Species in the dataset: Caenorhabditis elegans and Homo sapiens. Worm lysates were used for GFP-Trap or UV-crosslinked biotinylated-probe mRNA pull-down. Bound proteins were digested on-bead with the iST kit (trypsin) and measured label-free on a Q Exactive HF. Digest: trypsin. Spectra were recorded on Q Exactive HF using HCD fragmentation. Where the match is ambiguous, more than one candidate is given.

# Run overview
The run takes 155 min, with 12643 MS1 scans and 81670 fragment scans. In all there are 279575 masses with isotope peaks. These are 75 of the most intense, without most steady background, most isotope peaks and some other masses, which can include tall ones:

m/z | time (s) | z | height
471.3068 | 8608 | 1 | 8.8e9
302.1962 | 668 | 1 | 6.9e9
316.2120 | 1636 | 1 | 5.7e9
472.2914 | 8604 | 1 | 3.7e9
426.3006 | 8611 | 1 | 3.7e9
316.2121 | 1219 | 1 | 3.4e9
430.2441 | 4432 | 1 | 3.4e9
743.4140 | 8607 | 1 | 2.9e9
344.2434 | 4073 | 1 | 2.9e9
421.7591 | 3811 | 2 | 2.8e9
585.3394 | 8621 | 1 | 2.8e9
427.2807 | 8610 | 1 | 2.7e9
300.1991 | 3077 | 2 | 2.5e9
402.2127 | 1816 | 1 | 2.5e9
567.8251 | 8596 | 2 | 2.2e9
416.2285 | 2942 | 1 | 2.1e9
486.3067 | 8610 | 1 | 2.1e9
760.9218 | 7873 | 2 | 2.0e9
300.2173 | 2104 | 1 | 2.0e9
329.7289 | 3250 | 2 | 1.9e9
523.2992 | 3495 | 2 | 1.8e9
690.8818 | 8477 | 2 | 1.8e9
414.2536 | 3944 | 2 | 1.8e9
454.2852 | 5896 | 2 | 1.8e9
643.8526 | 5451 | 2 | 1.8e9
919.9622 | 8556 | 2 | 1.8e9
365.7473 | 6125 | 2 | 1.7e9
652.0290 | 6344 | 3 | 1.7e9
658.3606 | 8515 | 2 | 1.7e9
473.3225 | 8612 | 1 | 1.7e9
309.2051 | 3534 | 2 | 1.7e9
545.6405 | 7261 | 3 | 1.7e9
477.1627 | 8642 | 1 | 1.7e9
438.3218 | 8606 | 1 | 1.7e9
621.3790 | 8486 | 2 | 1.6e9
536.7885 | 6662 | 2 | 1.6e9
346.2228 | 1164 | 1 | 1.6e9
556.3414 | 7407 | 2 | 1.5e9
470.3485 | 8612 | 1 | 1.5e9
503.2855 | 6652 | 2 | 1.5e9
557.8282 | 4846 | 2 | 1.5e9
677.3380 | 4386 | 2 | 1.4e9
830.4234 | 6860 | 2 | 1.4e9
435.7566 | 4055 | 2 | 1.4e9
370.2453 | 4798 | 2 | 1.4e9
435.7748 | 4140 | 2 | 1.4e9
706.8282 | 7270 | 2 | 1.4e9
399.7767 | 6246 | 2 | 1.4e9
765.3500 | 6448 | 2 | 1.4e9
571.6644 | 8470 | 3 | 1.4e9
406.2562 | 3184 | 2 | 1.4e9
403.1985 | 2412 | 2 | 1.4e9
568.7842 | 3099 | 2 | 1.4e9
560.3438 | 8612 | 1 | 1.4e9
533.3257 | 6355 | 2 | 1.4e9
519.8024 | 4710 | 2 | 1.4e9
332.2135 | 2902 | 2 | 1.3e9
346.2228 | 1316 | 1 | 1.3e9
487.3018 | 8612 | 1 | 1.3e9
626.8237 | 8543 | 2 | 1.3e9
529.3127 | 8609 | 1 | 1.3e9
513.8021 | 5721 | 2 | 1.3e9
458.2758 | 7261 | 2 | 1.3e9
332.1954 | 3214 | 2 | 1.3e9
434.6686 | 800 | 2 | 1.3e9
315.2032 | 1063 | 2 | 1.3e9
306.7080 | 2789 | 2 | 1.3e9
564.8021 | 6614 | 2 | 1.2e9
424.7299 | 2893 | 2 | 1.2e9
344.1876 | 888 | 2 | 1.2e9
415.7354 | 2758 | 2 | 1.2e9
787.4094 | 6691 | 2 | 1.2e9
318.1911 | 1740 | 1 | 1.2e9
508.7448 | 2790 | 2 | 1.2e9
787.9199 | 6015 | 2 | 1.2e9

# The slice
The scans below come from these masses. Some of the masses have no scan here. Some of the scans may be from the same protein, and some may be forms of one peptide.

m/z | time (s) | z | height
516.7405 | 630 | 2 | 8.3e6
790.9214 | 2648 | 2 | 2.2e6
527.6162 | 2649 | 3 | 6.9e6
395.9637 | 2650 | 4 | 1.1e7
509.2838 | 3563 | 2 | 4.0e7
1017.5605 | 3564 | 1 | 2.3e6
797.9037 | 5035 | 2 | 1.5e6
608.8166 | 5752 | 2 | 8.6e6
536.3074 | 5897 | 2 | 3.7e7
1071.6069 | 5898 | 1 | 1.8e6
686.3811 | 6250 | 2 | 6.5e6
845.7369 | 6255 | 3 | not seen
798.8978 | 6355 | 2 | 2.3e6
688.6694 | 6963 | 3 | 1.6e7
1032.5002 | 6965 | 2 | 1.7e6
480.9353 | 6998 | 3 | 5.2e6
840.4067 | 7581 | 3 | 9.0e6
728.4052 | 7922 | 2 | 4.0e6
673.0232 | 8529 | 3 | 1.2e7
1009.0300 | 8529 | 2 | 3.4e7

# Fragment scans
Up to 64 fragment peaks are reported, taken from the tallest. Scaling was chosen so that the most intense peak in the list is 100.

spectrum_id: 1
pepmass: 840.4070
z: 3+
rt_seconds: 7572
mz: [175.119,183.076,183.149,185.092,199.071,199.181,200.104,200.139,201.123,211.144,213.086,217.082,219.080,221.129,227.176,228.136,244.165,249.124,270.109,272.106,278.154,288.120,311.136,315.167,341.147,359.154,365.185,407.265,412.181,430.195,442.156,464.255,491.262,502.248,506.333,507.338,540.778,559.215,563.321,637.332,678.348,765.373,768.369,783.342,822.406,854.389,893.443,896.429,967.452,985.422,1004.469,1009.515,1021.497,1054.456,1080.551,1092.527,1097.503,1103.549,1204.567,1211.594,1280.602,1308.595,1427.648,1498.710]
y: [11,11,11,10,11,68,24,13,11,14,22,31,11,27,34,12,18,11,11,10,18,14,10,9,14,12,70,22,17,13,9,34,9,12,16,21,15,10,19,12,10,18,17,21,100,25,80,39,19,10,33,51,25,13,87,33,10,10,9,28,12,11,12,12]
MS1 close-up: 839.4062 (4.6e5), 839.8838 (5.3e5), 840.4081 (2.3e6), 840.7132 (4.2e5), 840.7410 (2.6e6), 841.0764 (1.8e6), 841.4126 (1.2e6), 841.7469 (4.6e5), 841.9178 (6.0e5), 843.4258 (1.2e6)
Best match: LISGEHMGALAMSEAQAGSDVVSMK
Confidence: near certain
Protein: Isovaleryl-CoA dehydrogenase, mitochondrial (ivd-1, G5EEH6)
Marked peaks: 278.154 [y2] | 365.185 [y3] | 464.255 [y4] | 563.321 [y5] | 678.348 [y6] | 765.373 [y7] | 822.406 [y8] | 893.443 [y9] | 1021.497 [y10] | 1092.527 [y11] | 1308.595 [y13] | 227.176 [b2] | 637.332 [b6] | 768.369 [b7] | 896.429 [b9] | 1009.515 [b10] | 1080.551 [b11] | 540.778 [b11++] | 1211.594 [b12] | 1427.648 [b14] | 1498.710 [b15] | 1004.469 [y10-NH3] | 502.248 [y10-H2O++] | 1204.567 [y12-NH3] | 1280.602 [b13-H2O] | 199.181 [a2] | 199.071 [internal-SE-H2O] | 200.104 [internal-AQ] | 201.123 [internal-IS] | 217.082 [internal-SE] | 219.080 [internal-MS] | 270.109 [internal-SEA-H2O] | 288.120 [internal-SEA] | 359.154 [internal-GSDV]

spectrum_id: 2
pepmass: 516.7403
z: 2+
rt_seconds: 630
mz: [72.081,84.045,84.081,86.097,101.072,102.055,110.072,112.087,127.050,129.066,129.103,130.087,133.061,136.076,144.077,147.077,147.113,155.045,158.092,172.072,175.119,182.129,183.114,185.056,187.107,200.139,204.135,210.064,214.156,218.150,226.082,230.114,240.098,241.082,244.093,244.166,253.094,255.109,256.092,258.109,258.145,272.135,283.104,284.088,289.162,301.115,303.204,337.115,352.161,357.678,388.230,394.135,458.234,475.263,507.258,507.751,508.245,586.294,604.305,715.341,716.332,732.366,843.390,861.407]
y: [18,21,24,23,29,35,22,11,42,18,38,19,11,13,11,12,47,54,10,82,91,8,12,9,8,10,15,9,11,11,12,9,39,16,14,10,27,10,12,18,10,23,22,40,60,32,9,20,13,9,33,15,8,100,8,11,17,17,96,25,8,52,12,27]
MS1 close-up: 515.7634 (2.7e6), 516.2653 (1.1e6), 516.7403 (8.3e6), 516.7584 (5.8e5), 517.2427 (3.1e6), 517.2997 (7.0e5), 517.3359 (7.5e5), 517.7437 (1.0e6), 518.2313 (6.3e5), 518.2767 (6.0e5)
Best match: GNEQESVNR
Confidence: near certain
Protein: Signal recognition particle 54 kDa protein (CELE_F21D5.7, G5EE80)
Marked peaks: 175.119 [y1] | 289.162 [y2] | 388.230 [y3] | 475.263 [y4] | 604.305 [y5] | 732.366 [y6] | 861.407 [y7] | 172.072 [b2] | 301.115 [b3] | 158.092 [y1-NH3] | 272.135 [y2-NH3] | 458.234 [y4-NH3] | 586.294 [y5-H2O] | 715.341 [y6-NH3] | 357.678 [y6-H2O++] | 843.390 [y7-H2O] | 155.045 [b2-NH3] | 283.104 [b3-H2O] | 284.088 [b3-NH3] | 144.077 [a2] | 187.107 [internal-SV] | 226.082 [internal-NE-H2O] | 230.114 [internal-EQ-CO] | 240.098 [internal-EQ-H2O] | 244.093 [internal-NE] | 258.109 [internal-EQ] | 72.081 [imm(V)] | 84.045 [imm(E-H2O)] | 101.072 [imm(Q)] | 102.055 [imm(E)] | 112.087 [imm(R-NH3)]

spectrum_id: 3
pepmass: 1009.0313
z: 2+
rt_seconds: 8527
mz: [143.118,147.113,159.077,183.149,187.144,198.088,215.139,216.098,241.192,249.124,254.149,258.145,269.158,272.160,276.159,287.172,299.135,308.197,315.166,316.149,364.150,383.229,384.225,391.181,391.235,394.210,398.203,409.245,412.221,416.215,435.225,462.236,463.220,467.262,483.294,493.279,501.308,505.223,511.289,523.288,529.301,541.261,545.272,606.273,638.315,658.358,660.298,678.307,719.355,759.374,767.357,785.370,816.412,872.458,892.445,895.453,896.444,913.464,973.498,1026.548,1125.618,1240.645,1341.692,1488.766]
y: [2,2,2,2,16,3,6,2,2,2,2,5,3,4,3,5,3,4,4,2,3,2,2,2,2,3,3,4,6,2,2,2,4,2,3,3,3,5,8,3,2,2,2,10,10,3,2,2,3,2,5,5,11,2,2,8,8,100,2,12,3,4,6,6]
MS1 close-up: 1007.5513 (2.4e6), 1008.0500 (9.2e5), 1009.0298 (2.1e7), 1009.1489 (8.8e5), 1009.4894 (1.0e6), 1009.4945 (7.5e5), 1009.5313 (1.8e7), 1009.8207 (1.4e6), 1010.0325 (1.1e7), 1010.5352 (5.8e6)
Best match: TIGTGVFTDVLPPLTNDEK
Confidence: near certain
Protein: Elongation factor Tu, mitochondrial (tufm-1, G5ECM6)
Marked peaks: 147.113 [y1] | 276.159 [y2] | 391.181 [y3] | 505.223 [y4] | 606.273 [y5] | 719.355 [y6] | 816.412 [y7] | 913.464 [y8] | 1026.548 [y9] | 1125.618 [y10] | 1240.645 [y11] | 1341.692 [y12] | 1488.766 [y13] | 215.139 [b2] | 272.160 [b3] | 529.301 [b6] | 892.445 [b9] | 258.145 [y2-H2O] | 895.453 [y8-H2O] | 896.444 [y8-NH3] | 254.149 [b3-H2O] | 412.221 [b5-H2O] | 511.289 [b6-H2O] | 658.358 [b7-H2O] | 973.498 [b10-H2O] | 187.144 [a2] | 159.077 [internal-GT] | 198.088 [internal-TN-H2O] | 216.098 [internal-TN] | 249.124 [internal-FT] | 308.197 [internal-LPP] | 315.166 [internal-GTGV] | 316.149 [internal-TDV] | 364.150 [internal-FTD] | 409.245 [internal-PPLT] | 463.220 [internal-VFTD] | 523.288 [internal-PPLTN] | 541.261 [internal-PLTND] | 638.315 [internal-PPLTND]

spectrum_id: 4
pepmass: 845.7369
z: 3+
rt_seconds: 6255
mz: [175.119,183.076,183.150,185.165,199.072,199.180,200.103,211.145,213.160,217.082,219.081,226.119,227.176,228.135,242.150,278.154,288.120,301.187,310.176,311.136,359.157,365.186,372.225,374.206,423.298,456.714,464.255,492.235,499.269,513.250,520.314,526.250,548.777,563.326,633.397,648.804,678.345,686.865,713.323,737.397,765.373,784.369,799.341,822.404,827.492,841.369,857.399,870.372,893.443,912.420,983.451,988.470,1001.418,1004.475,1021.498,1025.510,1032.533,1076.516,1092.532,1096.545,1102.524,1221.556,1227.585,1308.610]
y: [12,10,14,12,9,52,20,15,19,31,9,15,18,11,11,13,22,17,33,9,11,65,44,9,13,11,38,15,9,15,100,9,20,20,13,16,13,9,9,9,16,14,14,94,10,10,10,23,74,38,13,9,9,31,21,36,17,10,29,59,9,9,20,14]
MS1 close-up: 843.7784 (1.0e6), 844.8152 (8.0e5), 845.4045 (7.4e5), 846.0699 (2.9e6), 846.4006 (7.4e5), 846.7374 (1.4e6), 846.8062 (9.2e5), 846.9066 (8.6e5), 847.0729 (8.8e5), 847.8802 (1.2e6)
Against scan 1, the neutral mass is about 15.99 Da heavier. Shared peaks include scan 1's y5, y6, y7, y8, y9, y10, y11 and y13. Shifted by that mass, divided by the ion's charge: scan 1's b7 to 784.369, b9 to 912.420, b10 to 1025.510, b11 to 1096.545, b11++ to 548.777.
Best match: LISGEHM(ox)GALAMSEAQAGSDVVSMK
Confidence: near certain
Protein: Isovaleryl-CoA dehydrogenase, mitochondrial (ivd-1, G5EEH6)
Marked peaks: 278.154 [y2] | 365.186 [y3] | 464.255 [y4] | 563.326 [y5] | 678.345 [y6] | 765.373 [y7] | 822.404 [y8] | 893.443 [y9] | 1021.498 [y10] | 1092.532 [y11] | 1221.556 [y12] | 1308.610 [y13] | 227.176 [b2] | 784.369 [b7] | 912.420 [b9] | 456.714 [b9++] | 1025.510 [b10] | 513.250 [b10++] | 1096.545 [b11] | 548.777 [b11++] | 1227.585 [b12] | 857.399 [b17++] | 1004.475 [y10-NH3] | 648.804 [b13-H2O++] | 713.323 [b14-H2O++] | 199.180 [a2] | 199.072 [internal-SE-H2O] | 200.103 [internal-AQ] | 217.082 [internal-SE] | 219.081 [internal-MS] | 242.150 [internal-GAL] | 288.120 [internal-SEA] | 359.157 [internal-GSDV]

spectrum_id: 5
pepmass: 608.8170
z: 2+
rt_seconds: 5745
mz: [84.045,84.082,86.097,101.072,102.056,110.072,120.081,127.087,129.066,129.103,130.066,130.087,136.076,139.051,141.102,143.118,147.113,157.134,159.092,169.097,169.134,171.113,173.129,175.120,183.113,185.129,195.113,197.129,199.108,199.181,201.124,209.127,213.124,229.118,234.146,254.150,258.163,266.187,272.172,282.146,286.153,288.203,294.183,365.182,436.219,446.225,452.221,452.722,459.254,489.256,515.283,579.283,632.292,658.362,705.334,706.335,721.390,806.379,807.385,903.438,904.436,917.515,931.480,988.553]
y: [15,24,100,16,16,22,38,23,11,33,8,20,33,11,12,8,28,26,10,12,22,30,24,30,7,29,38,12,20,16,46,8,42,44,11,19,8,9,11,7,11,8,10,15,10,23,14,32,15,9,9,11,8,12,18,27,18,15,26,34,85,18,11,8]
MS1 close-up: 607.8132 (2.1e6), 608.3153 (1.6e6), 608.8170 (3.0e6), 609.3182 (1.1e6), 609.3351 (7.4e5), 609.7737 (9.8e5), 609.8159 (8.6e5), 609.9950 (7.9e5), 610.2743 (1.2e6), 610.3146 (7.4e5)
Best match: VWSLVGEPDSK
Confidence: near certain
Protein: Probable cytosolic iron-sulfur protein assembly protein CIAO1 homolog (Y18D10A.9, Q9XW12)
Marked peaks: 147.113 [y1] | 234.146 [y2] | 446.225 [y4] | 632.292 [y6] | 931.480 [y9] | 286.153 [b2] | 129.103 [y1-H2O] | 130.087 [y1-NH3] | 258.163 [a2] | 84.045 [imm(E-H2O)] | 84.082 [imm(K-NH3)] | 86.097 [imm(L/I)] | 102.056 [imm(E)] | 159.092 [imm(W)]

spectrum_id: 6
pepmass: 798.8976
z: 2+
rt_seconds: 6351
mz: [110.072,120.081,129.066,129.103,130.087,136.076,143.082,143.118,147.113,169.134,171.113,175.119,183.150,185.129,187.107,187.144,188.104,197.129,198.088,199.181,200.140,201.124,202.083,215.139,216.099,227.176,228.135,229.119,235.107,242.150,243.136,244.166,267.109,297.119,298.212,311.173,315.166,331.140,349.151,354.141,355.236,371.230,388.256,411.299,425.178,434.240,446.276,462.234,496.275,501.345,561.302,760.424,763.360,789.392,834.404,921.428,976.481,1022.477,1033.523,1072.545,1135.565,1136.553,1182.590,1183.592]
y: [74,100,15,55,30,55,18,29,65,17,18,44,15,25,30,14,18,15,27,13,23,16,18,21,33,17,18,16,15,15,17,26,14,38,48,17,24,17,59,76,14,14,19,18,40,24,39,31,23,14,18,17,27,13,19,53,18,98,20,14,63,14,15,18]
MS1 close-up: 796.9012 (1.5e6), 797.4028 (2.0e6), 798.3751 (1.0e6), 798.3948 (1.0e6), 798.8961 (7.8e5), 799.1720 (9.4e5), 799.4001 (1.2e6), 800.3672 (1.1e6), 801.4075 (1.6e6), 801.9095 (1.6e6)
Best match: FSNLLTSASDDGTIR
Confidence: near certain
Protein: Probable cytosolic iron-sulfur protein assembly protein CIAO1 homolog (Y18D10A.9, Q9XW12)
Marked peaks: 175.119 [y1] | 446.276 [y4] | 561.302 [y5] | 763.360 [y7] | 834.404 [y8] | 921.428 [y9] | 1022.477 [y10] | 1135.565 [y11] | 235.107 [b2] | 349.151 [b3] | 462.234 [b4] | 331.140 [b3-H2O] | 434.240 [a4] | 315.166 [internal-SNL] | 120.081 [imm(F)]

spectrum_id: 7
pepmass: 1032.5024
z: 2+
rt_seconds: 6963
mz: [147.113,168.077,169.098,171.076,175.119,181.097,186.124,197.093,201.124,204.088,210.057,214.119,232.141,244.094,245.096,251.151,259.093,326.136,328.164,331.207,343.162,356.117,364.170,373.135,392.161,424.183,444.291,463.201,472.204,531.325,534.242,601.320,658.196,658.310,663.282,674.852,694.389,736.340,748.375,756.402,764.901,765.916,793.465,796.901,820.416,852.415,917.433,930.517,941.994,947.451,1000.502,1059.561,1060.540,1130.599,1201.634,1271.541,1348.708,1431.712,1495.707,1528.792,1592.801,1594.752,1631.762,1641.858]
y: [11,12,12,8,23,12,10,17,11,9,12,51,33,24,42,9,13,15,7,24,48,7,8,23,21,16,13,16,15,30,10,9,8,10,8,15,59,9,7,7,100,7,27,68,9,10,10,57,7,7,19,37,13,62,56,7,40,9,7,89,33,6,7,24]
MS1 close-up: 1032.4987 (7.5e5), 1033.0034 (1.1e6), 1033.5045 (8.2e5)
Best match: VNEEPM(ox)FAAEHVYSIVGR
Confidence: near certain
Protein: Elongation factor Tu, mitochondrial (tufm-1, G5ECM6)
Marked peaks: 175.119 [y1] | 232.141 [y2] | 331.207 [y3] | 444.291 [y4] | 531.325 [y5] | 694.389 [y6] | 793.465 [y7] | 930.517 [y8] | 1059.561 [y9] | 1130.599 [y10] | 1201.634 [y11] | 601.320 [y11++] | 1348.708 [y12] | 674.852 [y12++] | 748.375 [y13++] | 1592.801 [y14] | 796.901 [y14++] | 214.119 [b2] | 343.162 [b3] | 472.204 [b4] | 1271.541 [b11] | 1528.792 [y14-CH4SO] | 764.901 [y14-CH4SO++] | 852.415 [y15-H2O++] | 917.433 [y16-NH3++] | 197.093 [b2-NH3] | 326.136 [b3-NH3] | 186.124 [a2] | 1000.502 [precursor-CH4SO++] | 201.124 [internal-SI] | 244.094 [internal-NE] | 245.096 [internal-PM(ox)] | 259.093 [internal-EE] | 373.135 [internal-NEE] | 392.161 [internal-PM(ox)F] | 463.201 [internal-PM(ox)FA] | 534.242 [internal-PM(ox)FAA] | 663.282 [internal-PM(ox)FAAE]

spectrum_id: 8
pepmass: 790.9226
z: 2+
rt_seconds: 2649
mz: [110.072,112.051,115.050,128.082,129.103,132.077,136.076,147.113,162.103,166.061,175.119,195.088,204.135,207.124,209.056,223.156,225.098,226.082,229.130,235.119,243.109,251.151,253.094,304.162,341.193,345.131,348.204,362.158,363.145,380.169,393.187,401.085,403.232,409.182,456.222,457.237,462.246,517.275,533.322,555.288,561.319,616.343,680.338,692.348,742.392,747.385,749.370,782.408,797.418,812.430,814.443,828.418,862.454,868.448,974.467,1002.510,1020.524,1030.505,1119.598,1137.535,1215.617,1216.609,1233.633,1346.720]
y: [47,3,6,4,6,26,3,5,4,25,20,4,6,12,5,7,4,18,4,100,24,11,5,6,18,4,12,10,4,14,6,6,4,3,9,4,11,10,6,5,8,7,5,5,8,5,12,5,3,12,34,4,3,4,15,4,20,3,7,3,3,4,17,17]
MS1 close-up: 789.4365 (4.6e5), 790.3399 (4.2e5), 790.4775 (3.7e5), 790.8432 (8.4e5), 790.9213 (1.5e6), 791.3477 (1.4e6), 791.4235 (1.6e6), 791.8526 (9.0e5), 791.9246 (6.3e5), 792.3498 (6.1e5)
Best match: PHLNVGTIGHVDHGK
Confidence: near certain
Protein: Elongation factor Tu, mitochondrial (tufm-1, G5ECM6)
Marked peaks: 147.113 [y1] | 204.135 [y2] | 341.193 [y3] | 456.222 [y4] | 555.288 [y5] | 692.348 [y6] | 749.370 [y7] | 862.454 [y8] | 1020.524 [y10] | 1119.598 [y11] | 1233.633 [y12] | 1346.720 [y13] | 742.392 [y14++] | 235.119 [b2] | 348.204 [b3] | 462.246 [b4] | 561.319 [b5] | 129.103 [y1-H2O] | 1002.510 [y10-H2O] | 1215.617 [y12-H2O] | 1216.609 [y12-NH3] | 207.124 [a2] | 533.322 [a5] | 782.408 [precursor-NH3++] | 195.088 [internal-GH] | 223.156 [internal-HL-CO] | 225.098 [internal-DH-CO] | 251.151 [internal-HL] | 253.094 [internal-DH] | 409.182 [internal-GHVD] | 110.072 [imm(H)]

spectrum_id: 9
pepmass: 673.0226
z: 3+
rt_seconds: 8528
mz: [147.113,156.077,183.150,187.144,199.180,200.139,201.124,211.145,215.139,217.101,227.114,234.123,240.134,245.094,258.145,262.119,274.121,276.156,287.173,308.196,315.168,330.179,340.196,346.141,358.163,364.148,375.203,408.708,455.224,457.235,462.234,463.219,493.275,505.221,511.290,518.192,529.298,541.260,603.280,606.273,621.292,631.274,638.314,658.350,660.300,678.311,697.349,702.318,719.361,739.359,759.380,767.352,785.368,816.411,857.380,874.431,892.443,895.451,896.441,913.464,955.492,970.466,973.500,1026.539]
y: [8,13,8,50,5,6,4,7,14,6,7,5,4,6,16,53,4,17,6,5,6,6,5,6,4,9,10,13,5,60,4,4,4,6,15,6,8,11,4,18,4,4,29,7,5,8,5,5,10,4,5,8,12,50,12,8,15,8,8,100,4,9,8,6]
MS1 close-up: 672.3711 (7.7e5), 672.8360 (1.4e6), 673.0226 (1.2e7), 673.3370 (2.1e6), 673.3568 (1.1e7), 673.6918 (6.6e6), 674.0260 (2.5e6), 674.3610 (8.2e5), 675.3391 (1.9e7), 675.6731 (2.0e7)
Same neutral mass as scan 3, in a different charge state and at about the same time. Shared peaks include that scan's y1, y2, y4, y5, y6, y7, y8 and y9.
Best match: TIGTGVFTDVLPPLTNDEK
Confidence: near certain
Protein: Elongation factor Tu, mitochondrial (tufm-1, G5ECM6)
Marked peaks: 147.113 [y1] | 276.156 [y2] | 505.221 [y4] | 606.273 [y5] | 719.361 [y6] | 816.411 [y7] | 408.708 [y7++] | 913.464 [y8] | 457.235 [y8++] | 1026.539 [y9] | 215.139 [b2] | 529.298 [b6] | 892.443 [b9] | 258.145 [y2-H2O] | 895.451 [y8-H2O] | 896.441 [y8-NH3] | 511.290 [b6-H2O] | 658.350 [b7-H2O] | 874.431 [b9-H2O] | 973.500 [b10-H2O] | 187.144 [a2] | 183.150 [internal-LP-CO] | 211.145 [internal-LP] | 308.196 [internal-LPP] | 315.168 [internal-GTGV] | 346.141 [internal-FTD-H2O] | 364.148 [internal-FTD] | 463.219 [internal-VFTD] | 541.260 [internal-PLTND] | 638.314 [internal-PPLTND]

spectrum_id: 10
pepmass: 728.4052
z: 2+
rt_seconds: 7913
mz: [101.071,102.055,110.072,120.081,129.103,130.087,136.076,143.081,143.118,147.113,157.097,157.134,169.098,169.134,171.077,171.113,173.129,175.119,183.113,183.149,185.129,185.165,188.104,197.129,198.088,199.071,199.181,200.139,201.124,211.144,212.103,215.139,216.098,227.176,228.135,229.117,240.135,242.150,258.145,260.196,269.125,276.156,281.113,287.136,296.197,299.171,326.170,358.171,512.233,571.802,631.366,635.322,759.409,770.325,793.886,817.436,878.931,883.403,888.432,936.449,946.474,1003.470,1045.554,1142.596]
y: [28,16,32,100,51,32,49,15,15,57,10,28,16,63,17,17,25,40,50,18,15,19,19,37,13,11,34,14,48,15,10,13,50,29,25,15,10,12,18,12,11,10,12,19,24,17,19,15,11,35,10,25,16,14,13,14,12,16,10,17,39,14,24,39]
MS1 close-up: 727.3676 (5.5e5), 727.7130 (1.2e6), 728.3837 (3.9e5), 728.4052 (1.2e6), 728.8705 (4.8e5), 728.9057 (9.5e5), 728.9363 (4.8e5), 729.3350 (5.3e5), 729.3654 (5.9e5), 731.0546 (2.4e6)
Best match: VTLPVEADEELLK
Confidence: near certain
Protein: Probable urocanate hydratase (Y51H4A.7, Q9NAE2)
Marked peaks: 147.113 [y1] | 260.196 [y2] | 631.366 [y5] | 817.436 [y7] | 946.474 [y8] | 1142.596 [y10] | 571.802 [y10++] | 201.124 [b2] | 129.103 [y1-H2O] | 130.087 [y1-NH3] | 183.113 [b2-H2O] | 296.197 [b3-H2O] | 173.129 [a2] | 326.170 [internal-PVE] | 512.233 [internal-PVEAD] | 102.055 [imm(E)]

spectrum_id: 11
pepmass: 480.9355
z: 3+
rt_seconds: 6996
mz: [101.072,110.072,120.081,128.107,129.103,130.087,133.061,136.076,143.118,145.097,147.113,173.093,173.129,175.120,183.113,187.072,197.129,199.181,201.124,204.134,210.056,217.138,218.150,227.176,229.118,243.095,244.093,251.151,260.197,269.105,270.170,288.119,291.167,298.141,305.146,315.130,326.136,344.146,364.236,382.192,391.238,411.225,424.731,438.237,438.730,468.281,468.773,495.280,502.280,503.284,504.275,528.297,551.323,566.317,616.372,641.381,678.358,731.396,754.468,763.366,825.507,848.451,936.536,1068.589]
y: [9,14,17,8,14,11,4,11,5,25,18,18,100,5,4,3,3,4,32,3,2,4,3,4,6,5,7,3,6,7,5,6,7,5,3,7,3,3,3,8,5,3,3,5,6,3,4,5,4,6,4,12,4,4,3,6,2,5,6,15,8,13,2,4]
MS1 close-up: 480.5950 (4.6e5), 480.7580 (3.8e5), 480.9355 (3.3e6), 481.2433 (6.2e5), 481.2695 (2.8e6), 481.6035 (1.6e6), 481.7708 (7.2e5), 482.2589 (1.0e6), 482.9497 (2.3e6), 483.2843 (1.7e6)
Best match: SITADQALIHMIK
Confidence: near certain
Protein: Amino acid transporter transmembrane domain-containing protein (slc-36.2, G4SQY7)
Marked peaks: 147.113 [y1] | 260.197 [y2] | 391.238 [y3] | 528.297 [y4] | 641.381 [y5] | 754.468 [y6] | 825.507 [y7] | 1068.589 [y9] | 201.124 [b2] | 129.103 [y1-H2O] | 130.087 [y1-NH3] | 936.536 [y8-NH3] | 468.773 [y8-NH3++] | 183.113 [b2-H2O] | 173.129 [a2] | 145.097 [internal-TA-CO] | 173.093 [internal-TA] | 187.072 [internal-AD] | 199.181 [internal-LI-CO] | 227.176 [internal-LI] | 244.093 [internal-DQ] | 251.151 [internal-IH] | 269.105 [internal-HM] | 288.119 [internal-TAD] | 315.130 [internal-ADQ] | 364.236 [internal-LIH] | 382.192 [internal-IHM] | 495.280 [internal-LIHM] | 101.072 [imm(Q)] | 110.072 [imm(H)]

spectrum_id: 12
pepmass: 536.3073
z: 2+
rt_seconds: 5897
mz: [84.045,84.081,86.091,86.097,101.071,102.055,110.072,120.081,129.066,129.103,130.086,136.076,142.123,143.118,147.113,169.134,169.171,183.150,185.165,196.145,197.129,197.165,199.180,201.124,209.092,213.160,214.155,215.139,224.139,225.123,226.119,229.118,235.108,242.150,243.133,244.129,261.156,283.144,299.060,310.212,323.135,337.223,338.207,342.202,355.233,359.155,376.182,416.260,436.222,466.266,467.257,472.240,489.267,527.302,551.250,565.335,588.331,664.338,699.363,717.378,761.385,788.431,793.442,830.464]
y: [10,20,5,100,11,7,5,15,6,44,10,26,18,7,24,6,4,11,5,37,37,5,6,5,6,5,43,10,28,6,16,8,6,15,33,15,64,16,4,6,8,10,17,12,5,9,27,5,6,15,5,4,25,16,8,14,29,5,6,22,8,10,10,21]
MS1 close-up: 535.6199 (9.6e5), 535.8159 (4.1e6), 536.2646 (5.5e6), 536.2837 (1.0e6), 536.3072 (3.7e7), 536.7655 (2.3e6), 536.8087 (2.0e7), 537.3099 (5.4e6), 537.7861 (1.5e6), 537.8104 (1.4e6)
Best match: QLLEVLDNK
Confidence: near certain
Protein: Elongation factor Tu, mitochondrial (tufm-1, G5ECM6)
Marked peaks: 147.113 [y1] | 261.156 [y2] | 376.182 [y3] | 489.267 [y4] | 588.331 [y5] | 717.378 [y6] | 830.464 [y7] | 242.150 [b2] | 355.233 [b3] | 129.103 [y1-H2O] | 130.086 [y1-NH3] | 244.129 [y2-NH3] | 359.155 [y3-NH3] | 472.240 [y4-NH3] | 699.363 [y6-H2O] | 224.139 [b2-H2O] | 225.123 [b2-NH3] | 337.223 [b3-H2O] | 338.207 [b3-NH3] | 466.266 [b4-H2O] | 565.335 [b5-H2O] | 793.442 [b7-H2O] | 101.071 [a1] | 214.155 [a2] | 527.302 [precursor-H2O++] | 185.165 [internal-VL-CO] | 201.124 [internal-EV-CO] | 213.160 [internal-VL] | 215.139 [internal-LE-CO] | 229.118 [internal-EV] | 243.133 [internal-LE] | 342.202 [internal-LEV] | 84.045 [imm(E-H2O)] | 84.081 [imm(K-NH3)] | 86.097 [imm(L/I)] | 102.055 [imm(E)]

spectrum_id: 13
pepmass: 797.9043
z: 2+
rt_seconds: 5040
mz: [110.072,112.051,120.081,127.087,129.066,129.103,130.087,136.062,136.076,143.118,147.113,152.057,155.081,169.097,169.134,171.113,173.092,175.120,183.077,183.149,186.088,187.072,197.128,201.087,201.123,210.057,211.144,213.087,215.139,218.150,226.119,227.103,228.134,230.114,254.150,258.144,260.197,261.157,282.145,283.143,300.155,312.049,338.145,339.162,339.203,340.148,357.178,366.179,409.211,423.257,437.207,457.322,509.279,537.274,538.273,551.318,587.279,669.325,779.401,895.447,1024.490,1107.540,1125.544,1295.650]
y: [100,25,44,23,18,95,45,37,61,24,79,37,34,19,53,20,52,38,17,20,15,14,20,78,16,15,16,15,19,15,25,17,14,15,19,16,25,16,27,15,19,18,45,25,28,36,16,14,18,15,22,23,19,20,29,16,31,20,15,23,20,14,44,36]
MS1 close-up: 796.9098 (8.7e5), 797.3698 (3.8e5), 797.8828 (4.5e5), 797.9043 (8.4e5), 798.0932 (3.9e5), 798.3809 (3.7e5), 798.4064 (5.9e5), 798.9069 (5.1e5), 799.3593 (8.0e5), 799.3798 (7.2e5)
Best match: EAVGLTETNEQYIK
Confidence: near certain
Protein: Resistance to inhibitors of cholinesterase protein 3 (ric-3, Q22472)
Marked peaks: 147.113 [y1] | 260.197 [y2] | 423.257 [y3] | 551.318 [y4] | 895.447 [y7] | 1024.490 [y8] | 1125.544 [y9] | 1295.650 [y11] | 201.087 [b2] | 300.155 [b3] | 357.178 [b4] | 129.103 [y1-H2O] | 130.087 [y1-NH3] | 1107.540 [y9-H2O] | 183.077 [b2-H2O] | 282.145 [b3-H2O] | 339.162 [b4-H2O] | 173.092 [a2] | 228.134 [internal-AVG] | 136.076 [imm(Y)]

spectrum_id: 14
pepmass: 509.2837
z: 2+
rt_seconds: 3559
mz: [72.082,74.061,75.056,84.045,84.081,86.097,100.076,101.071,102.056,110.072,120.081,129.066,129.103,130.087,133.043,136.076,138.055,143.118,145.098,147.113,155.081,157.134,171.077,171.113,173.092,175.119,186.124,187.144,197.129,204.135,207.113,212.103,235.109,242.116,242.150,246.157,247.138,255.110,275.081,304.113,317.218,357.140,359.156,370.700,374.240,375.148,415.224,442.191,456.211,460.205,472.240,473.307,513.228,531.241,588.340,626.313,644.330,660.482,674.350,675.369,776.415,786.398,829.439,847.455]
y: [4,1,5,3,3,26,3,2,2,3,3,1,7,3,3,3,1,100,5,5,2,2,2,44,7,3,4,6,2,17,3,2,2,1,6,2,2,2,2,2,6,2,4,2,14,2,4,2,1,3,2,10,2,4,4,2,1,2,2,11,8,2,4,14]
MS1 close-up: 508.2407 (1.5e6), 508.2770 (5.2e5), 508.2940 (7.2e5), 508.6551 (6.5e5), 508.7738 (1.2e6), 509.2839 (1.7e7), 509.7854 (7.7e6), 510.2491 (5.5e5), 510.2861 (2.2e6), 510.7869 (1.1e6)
Best match: GIATSDVGIGK
Confidence: near certain
Protein: Electron transfer flavoprotein-ubiquinone oxidoreductase, mitochondrial (let-721, Q11190)
Marked peaks: 147.113 [y1] | 204.135 [y2] | 317.218 [y3] | 374.240 [y4] | 473.307 [y5] | 588.340 [y6] | 675.369 [y7] | 776.415 [y8] | 847.455 [y9] | 171.113 [b2] | 242.150 [b3] | 644.330 [b7] | 129.103 [y1-H2O] | 130.087 [y1-NH3] | 186.124 [y2-H2O] | 829.439 [y9-H2O] | 415.224 [y9-H2O++] | 626.313 [b7-H2O] | 143.118 [a2] | 145.098 [internal-AT-CO] | 155.081 [internal-AT-H2O] | 173.092 [internal-AT] | 304.113 [internal-TSD] | 359.156 [internal-SDVG] | 72.082 [imm(V)] | 74.061 [imm(T)] | 84.081 [imm(K-NH3)] | 86.097 [imm(L/I)]

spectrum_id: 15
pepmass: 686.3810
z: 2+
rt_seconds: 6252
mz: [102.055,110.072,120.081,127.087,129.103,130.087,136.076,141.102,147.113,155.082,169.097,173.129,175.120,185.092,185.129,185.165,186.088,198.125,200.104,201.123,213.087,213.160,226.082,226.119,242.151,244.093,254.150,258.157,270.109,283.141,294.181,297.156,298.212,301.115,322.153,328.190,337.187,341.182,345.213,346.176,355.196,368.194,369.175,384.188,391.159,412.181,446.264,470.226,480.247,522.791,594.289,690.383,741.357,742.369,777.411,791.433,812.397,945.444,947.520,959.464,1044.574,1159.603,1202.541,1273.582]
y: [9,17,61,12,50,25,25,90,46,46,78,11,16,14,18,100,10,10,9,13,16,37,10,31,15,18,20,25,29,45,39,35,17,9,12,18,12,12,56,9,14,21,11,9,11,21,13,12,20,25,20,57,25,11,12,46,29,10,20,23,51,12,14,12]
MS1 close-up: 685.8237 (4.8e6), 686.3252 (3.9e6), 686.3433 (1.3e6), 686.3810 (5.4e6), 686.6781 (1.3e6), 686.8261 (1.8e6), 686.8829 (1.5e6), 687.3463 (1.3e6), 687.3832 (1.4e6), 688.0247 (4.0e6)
Best match: LVDPGVTPFTPTK
Confidence: near certain
Protein: Signal recognition particle 54 kDa protein (CELE_F21D5.7, G5EE80)
Marked peaks: 147.113 [y1] | 345.213 [y3] | 446.264 [y4] | 690.383 [y6] | 791.433 [y7] | 947.520 [y9] | 1044.574 [y10] | 522.791 [y10++] | 1159.603 [y11] | 213.160 [b2] | 328.190 [b3] | 129.103 [y1-H2O] | 130.087 [y1-NH3] | 185.165 [a2] | 254.150 [internal-PGV] | 270.109 [internal-DPG] | 346.176 [internal-TPF] | 355.196 [internal-PGVT] | 369.175 [internal-VDPG] | 120.081 [imm(F)]

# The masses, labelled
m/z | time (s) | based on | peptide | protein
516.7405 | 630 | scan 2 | GNEQESVNR | Signal recognition particle 54 kDa protein (G5EE80)
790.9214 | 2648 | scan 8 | PHLNVGTIGHVDHGK | tufm-1
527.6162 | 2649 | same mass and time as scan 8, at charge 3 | PHLNVGTIGHVDHGK | tufm-1
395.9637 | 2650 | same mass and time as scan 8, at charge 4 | PHLNVGTIGHVDHGK | tufm-1
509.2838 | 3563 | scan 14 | GIATSDVGIGK | let-721
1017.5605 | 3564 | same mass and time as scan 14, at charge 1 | GIATSDVGIGK | let-721
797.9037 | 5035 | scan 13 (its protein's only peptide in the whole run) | EAVGLTETNEQYIK | ric-3 (rests on one peptide)
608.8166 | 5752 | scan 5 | VWSLVGEPDSK | Y18D10A.9
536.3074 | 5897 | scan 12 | QLLEVLDNK | tufm-1
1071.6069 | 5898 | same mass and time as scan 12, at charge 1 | QLLEVLDNK | tufm-1
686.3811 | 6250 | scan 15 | LVDPGVTPFTPTK | Signal recognition particle 54 kDa protein (G5EE80)
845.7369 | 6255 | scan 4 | LISGEHM(ox)GALAMSEAQAGSDVVSMK | ivd-1
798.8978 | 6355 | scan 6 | FSNLLTSASDDGTIR | Y18D10A.9
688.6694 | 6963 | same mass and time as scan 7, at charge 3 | VNEEPM(ox)FAAEHVYSIVGR | tufm-1
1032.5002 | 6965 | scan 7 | VNEEPM(ox)FAAEHVYSIVGR | tufm-1
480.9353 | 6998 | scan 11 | SITADQALIHMIK | slc-36.2
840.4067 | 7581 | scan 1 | LISGEHMGALAMSEAQAGSDVVSMK | ivd-1
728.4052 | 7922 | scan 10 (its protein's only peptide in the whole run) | VTLPVEADEELLK | Y51H4A.7 (rests on one peptide)
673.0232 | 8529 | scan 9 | TIGTGVFTDVLPPLTNDEK | tufm-1
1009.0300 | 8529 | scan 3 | TIGTGVFTDVLPPLTNDEK | tufm-1

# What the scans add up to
- Scans 2 and 15: 2 peptides of Signal recognition particle 54 kDa protein (CELE_F21D5.7, G5EE80). These scans cover residues 86-98 and 363-371 of its 496 residues.
- Scans 3, 7, 8, 9 and 12: 4 peptides of Elongation factor Tu, mitochondrial (tufm-1, G5ECM6). These scans cover residues 49-63, 233-241, 249-266 and 428-446 of its 496 residues.
- Scans 5 and 6: 2 peptides of Probable cytosolic iron-sulfur protein assembly protein CIAO1 homolog (Y18D10A.9, Q9XW12). These scans cover residues 43-53 and 317-331 of its 337 residues.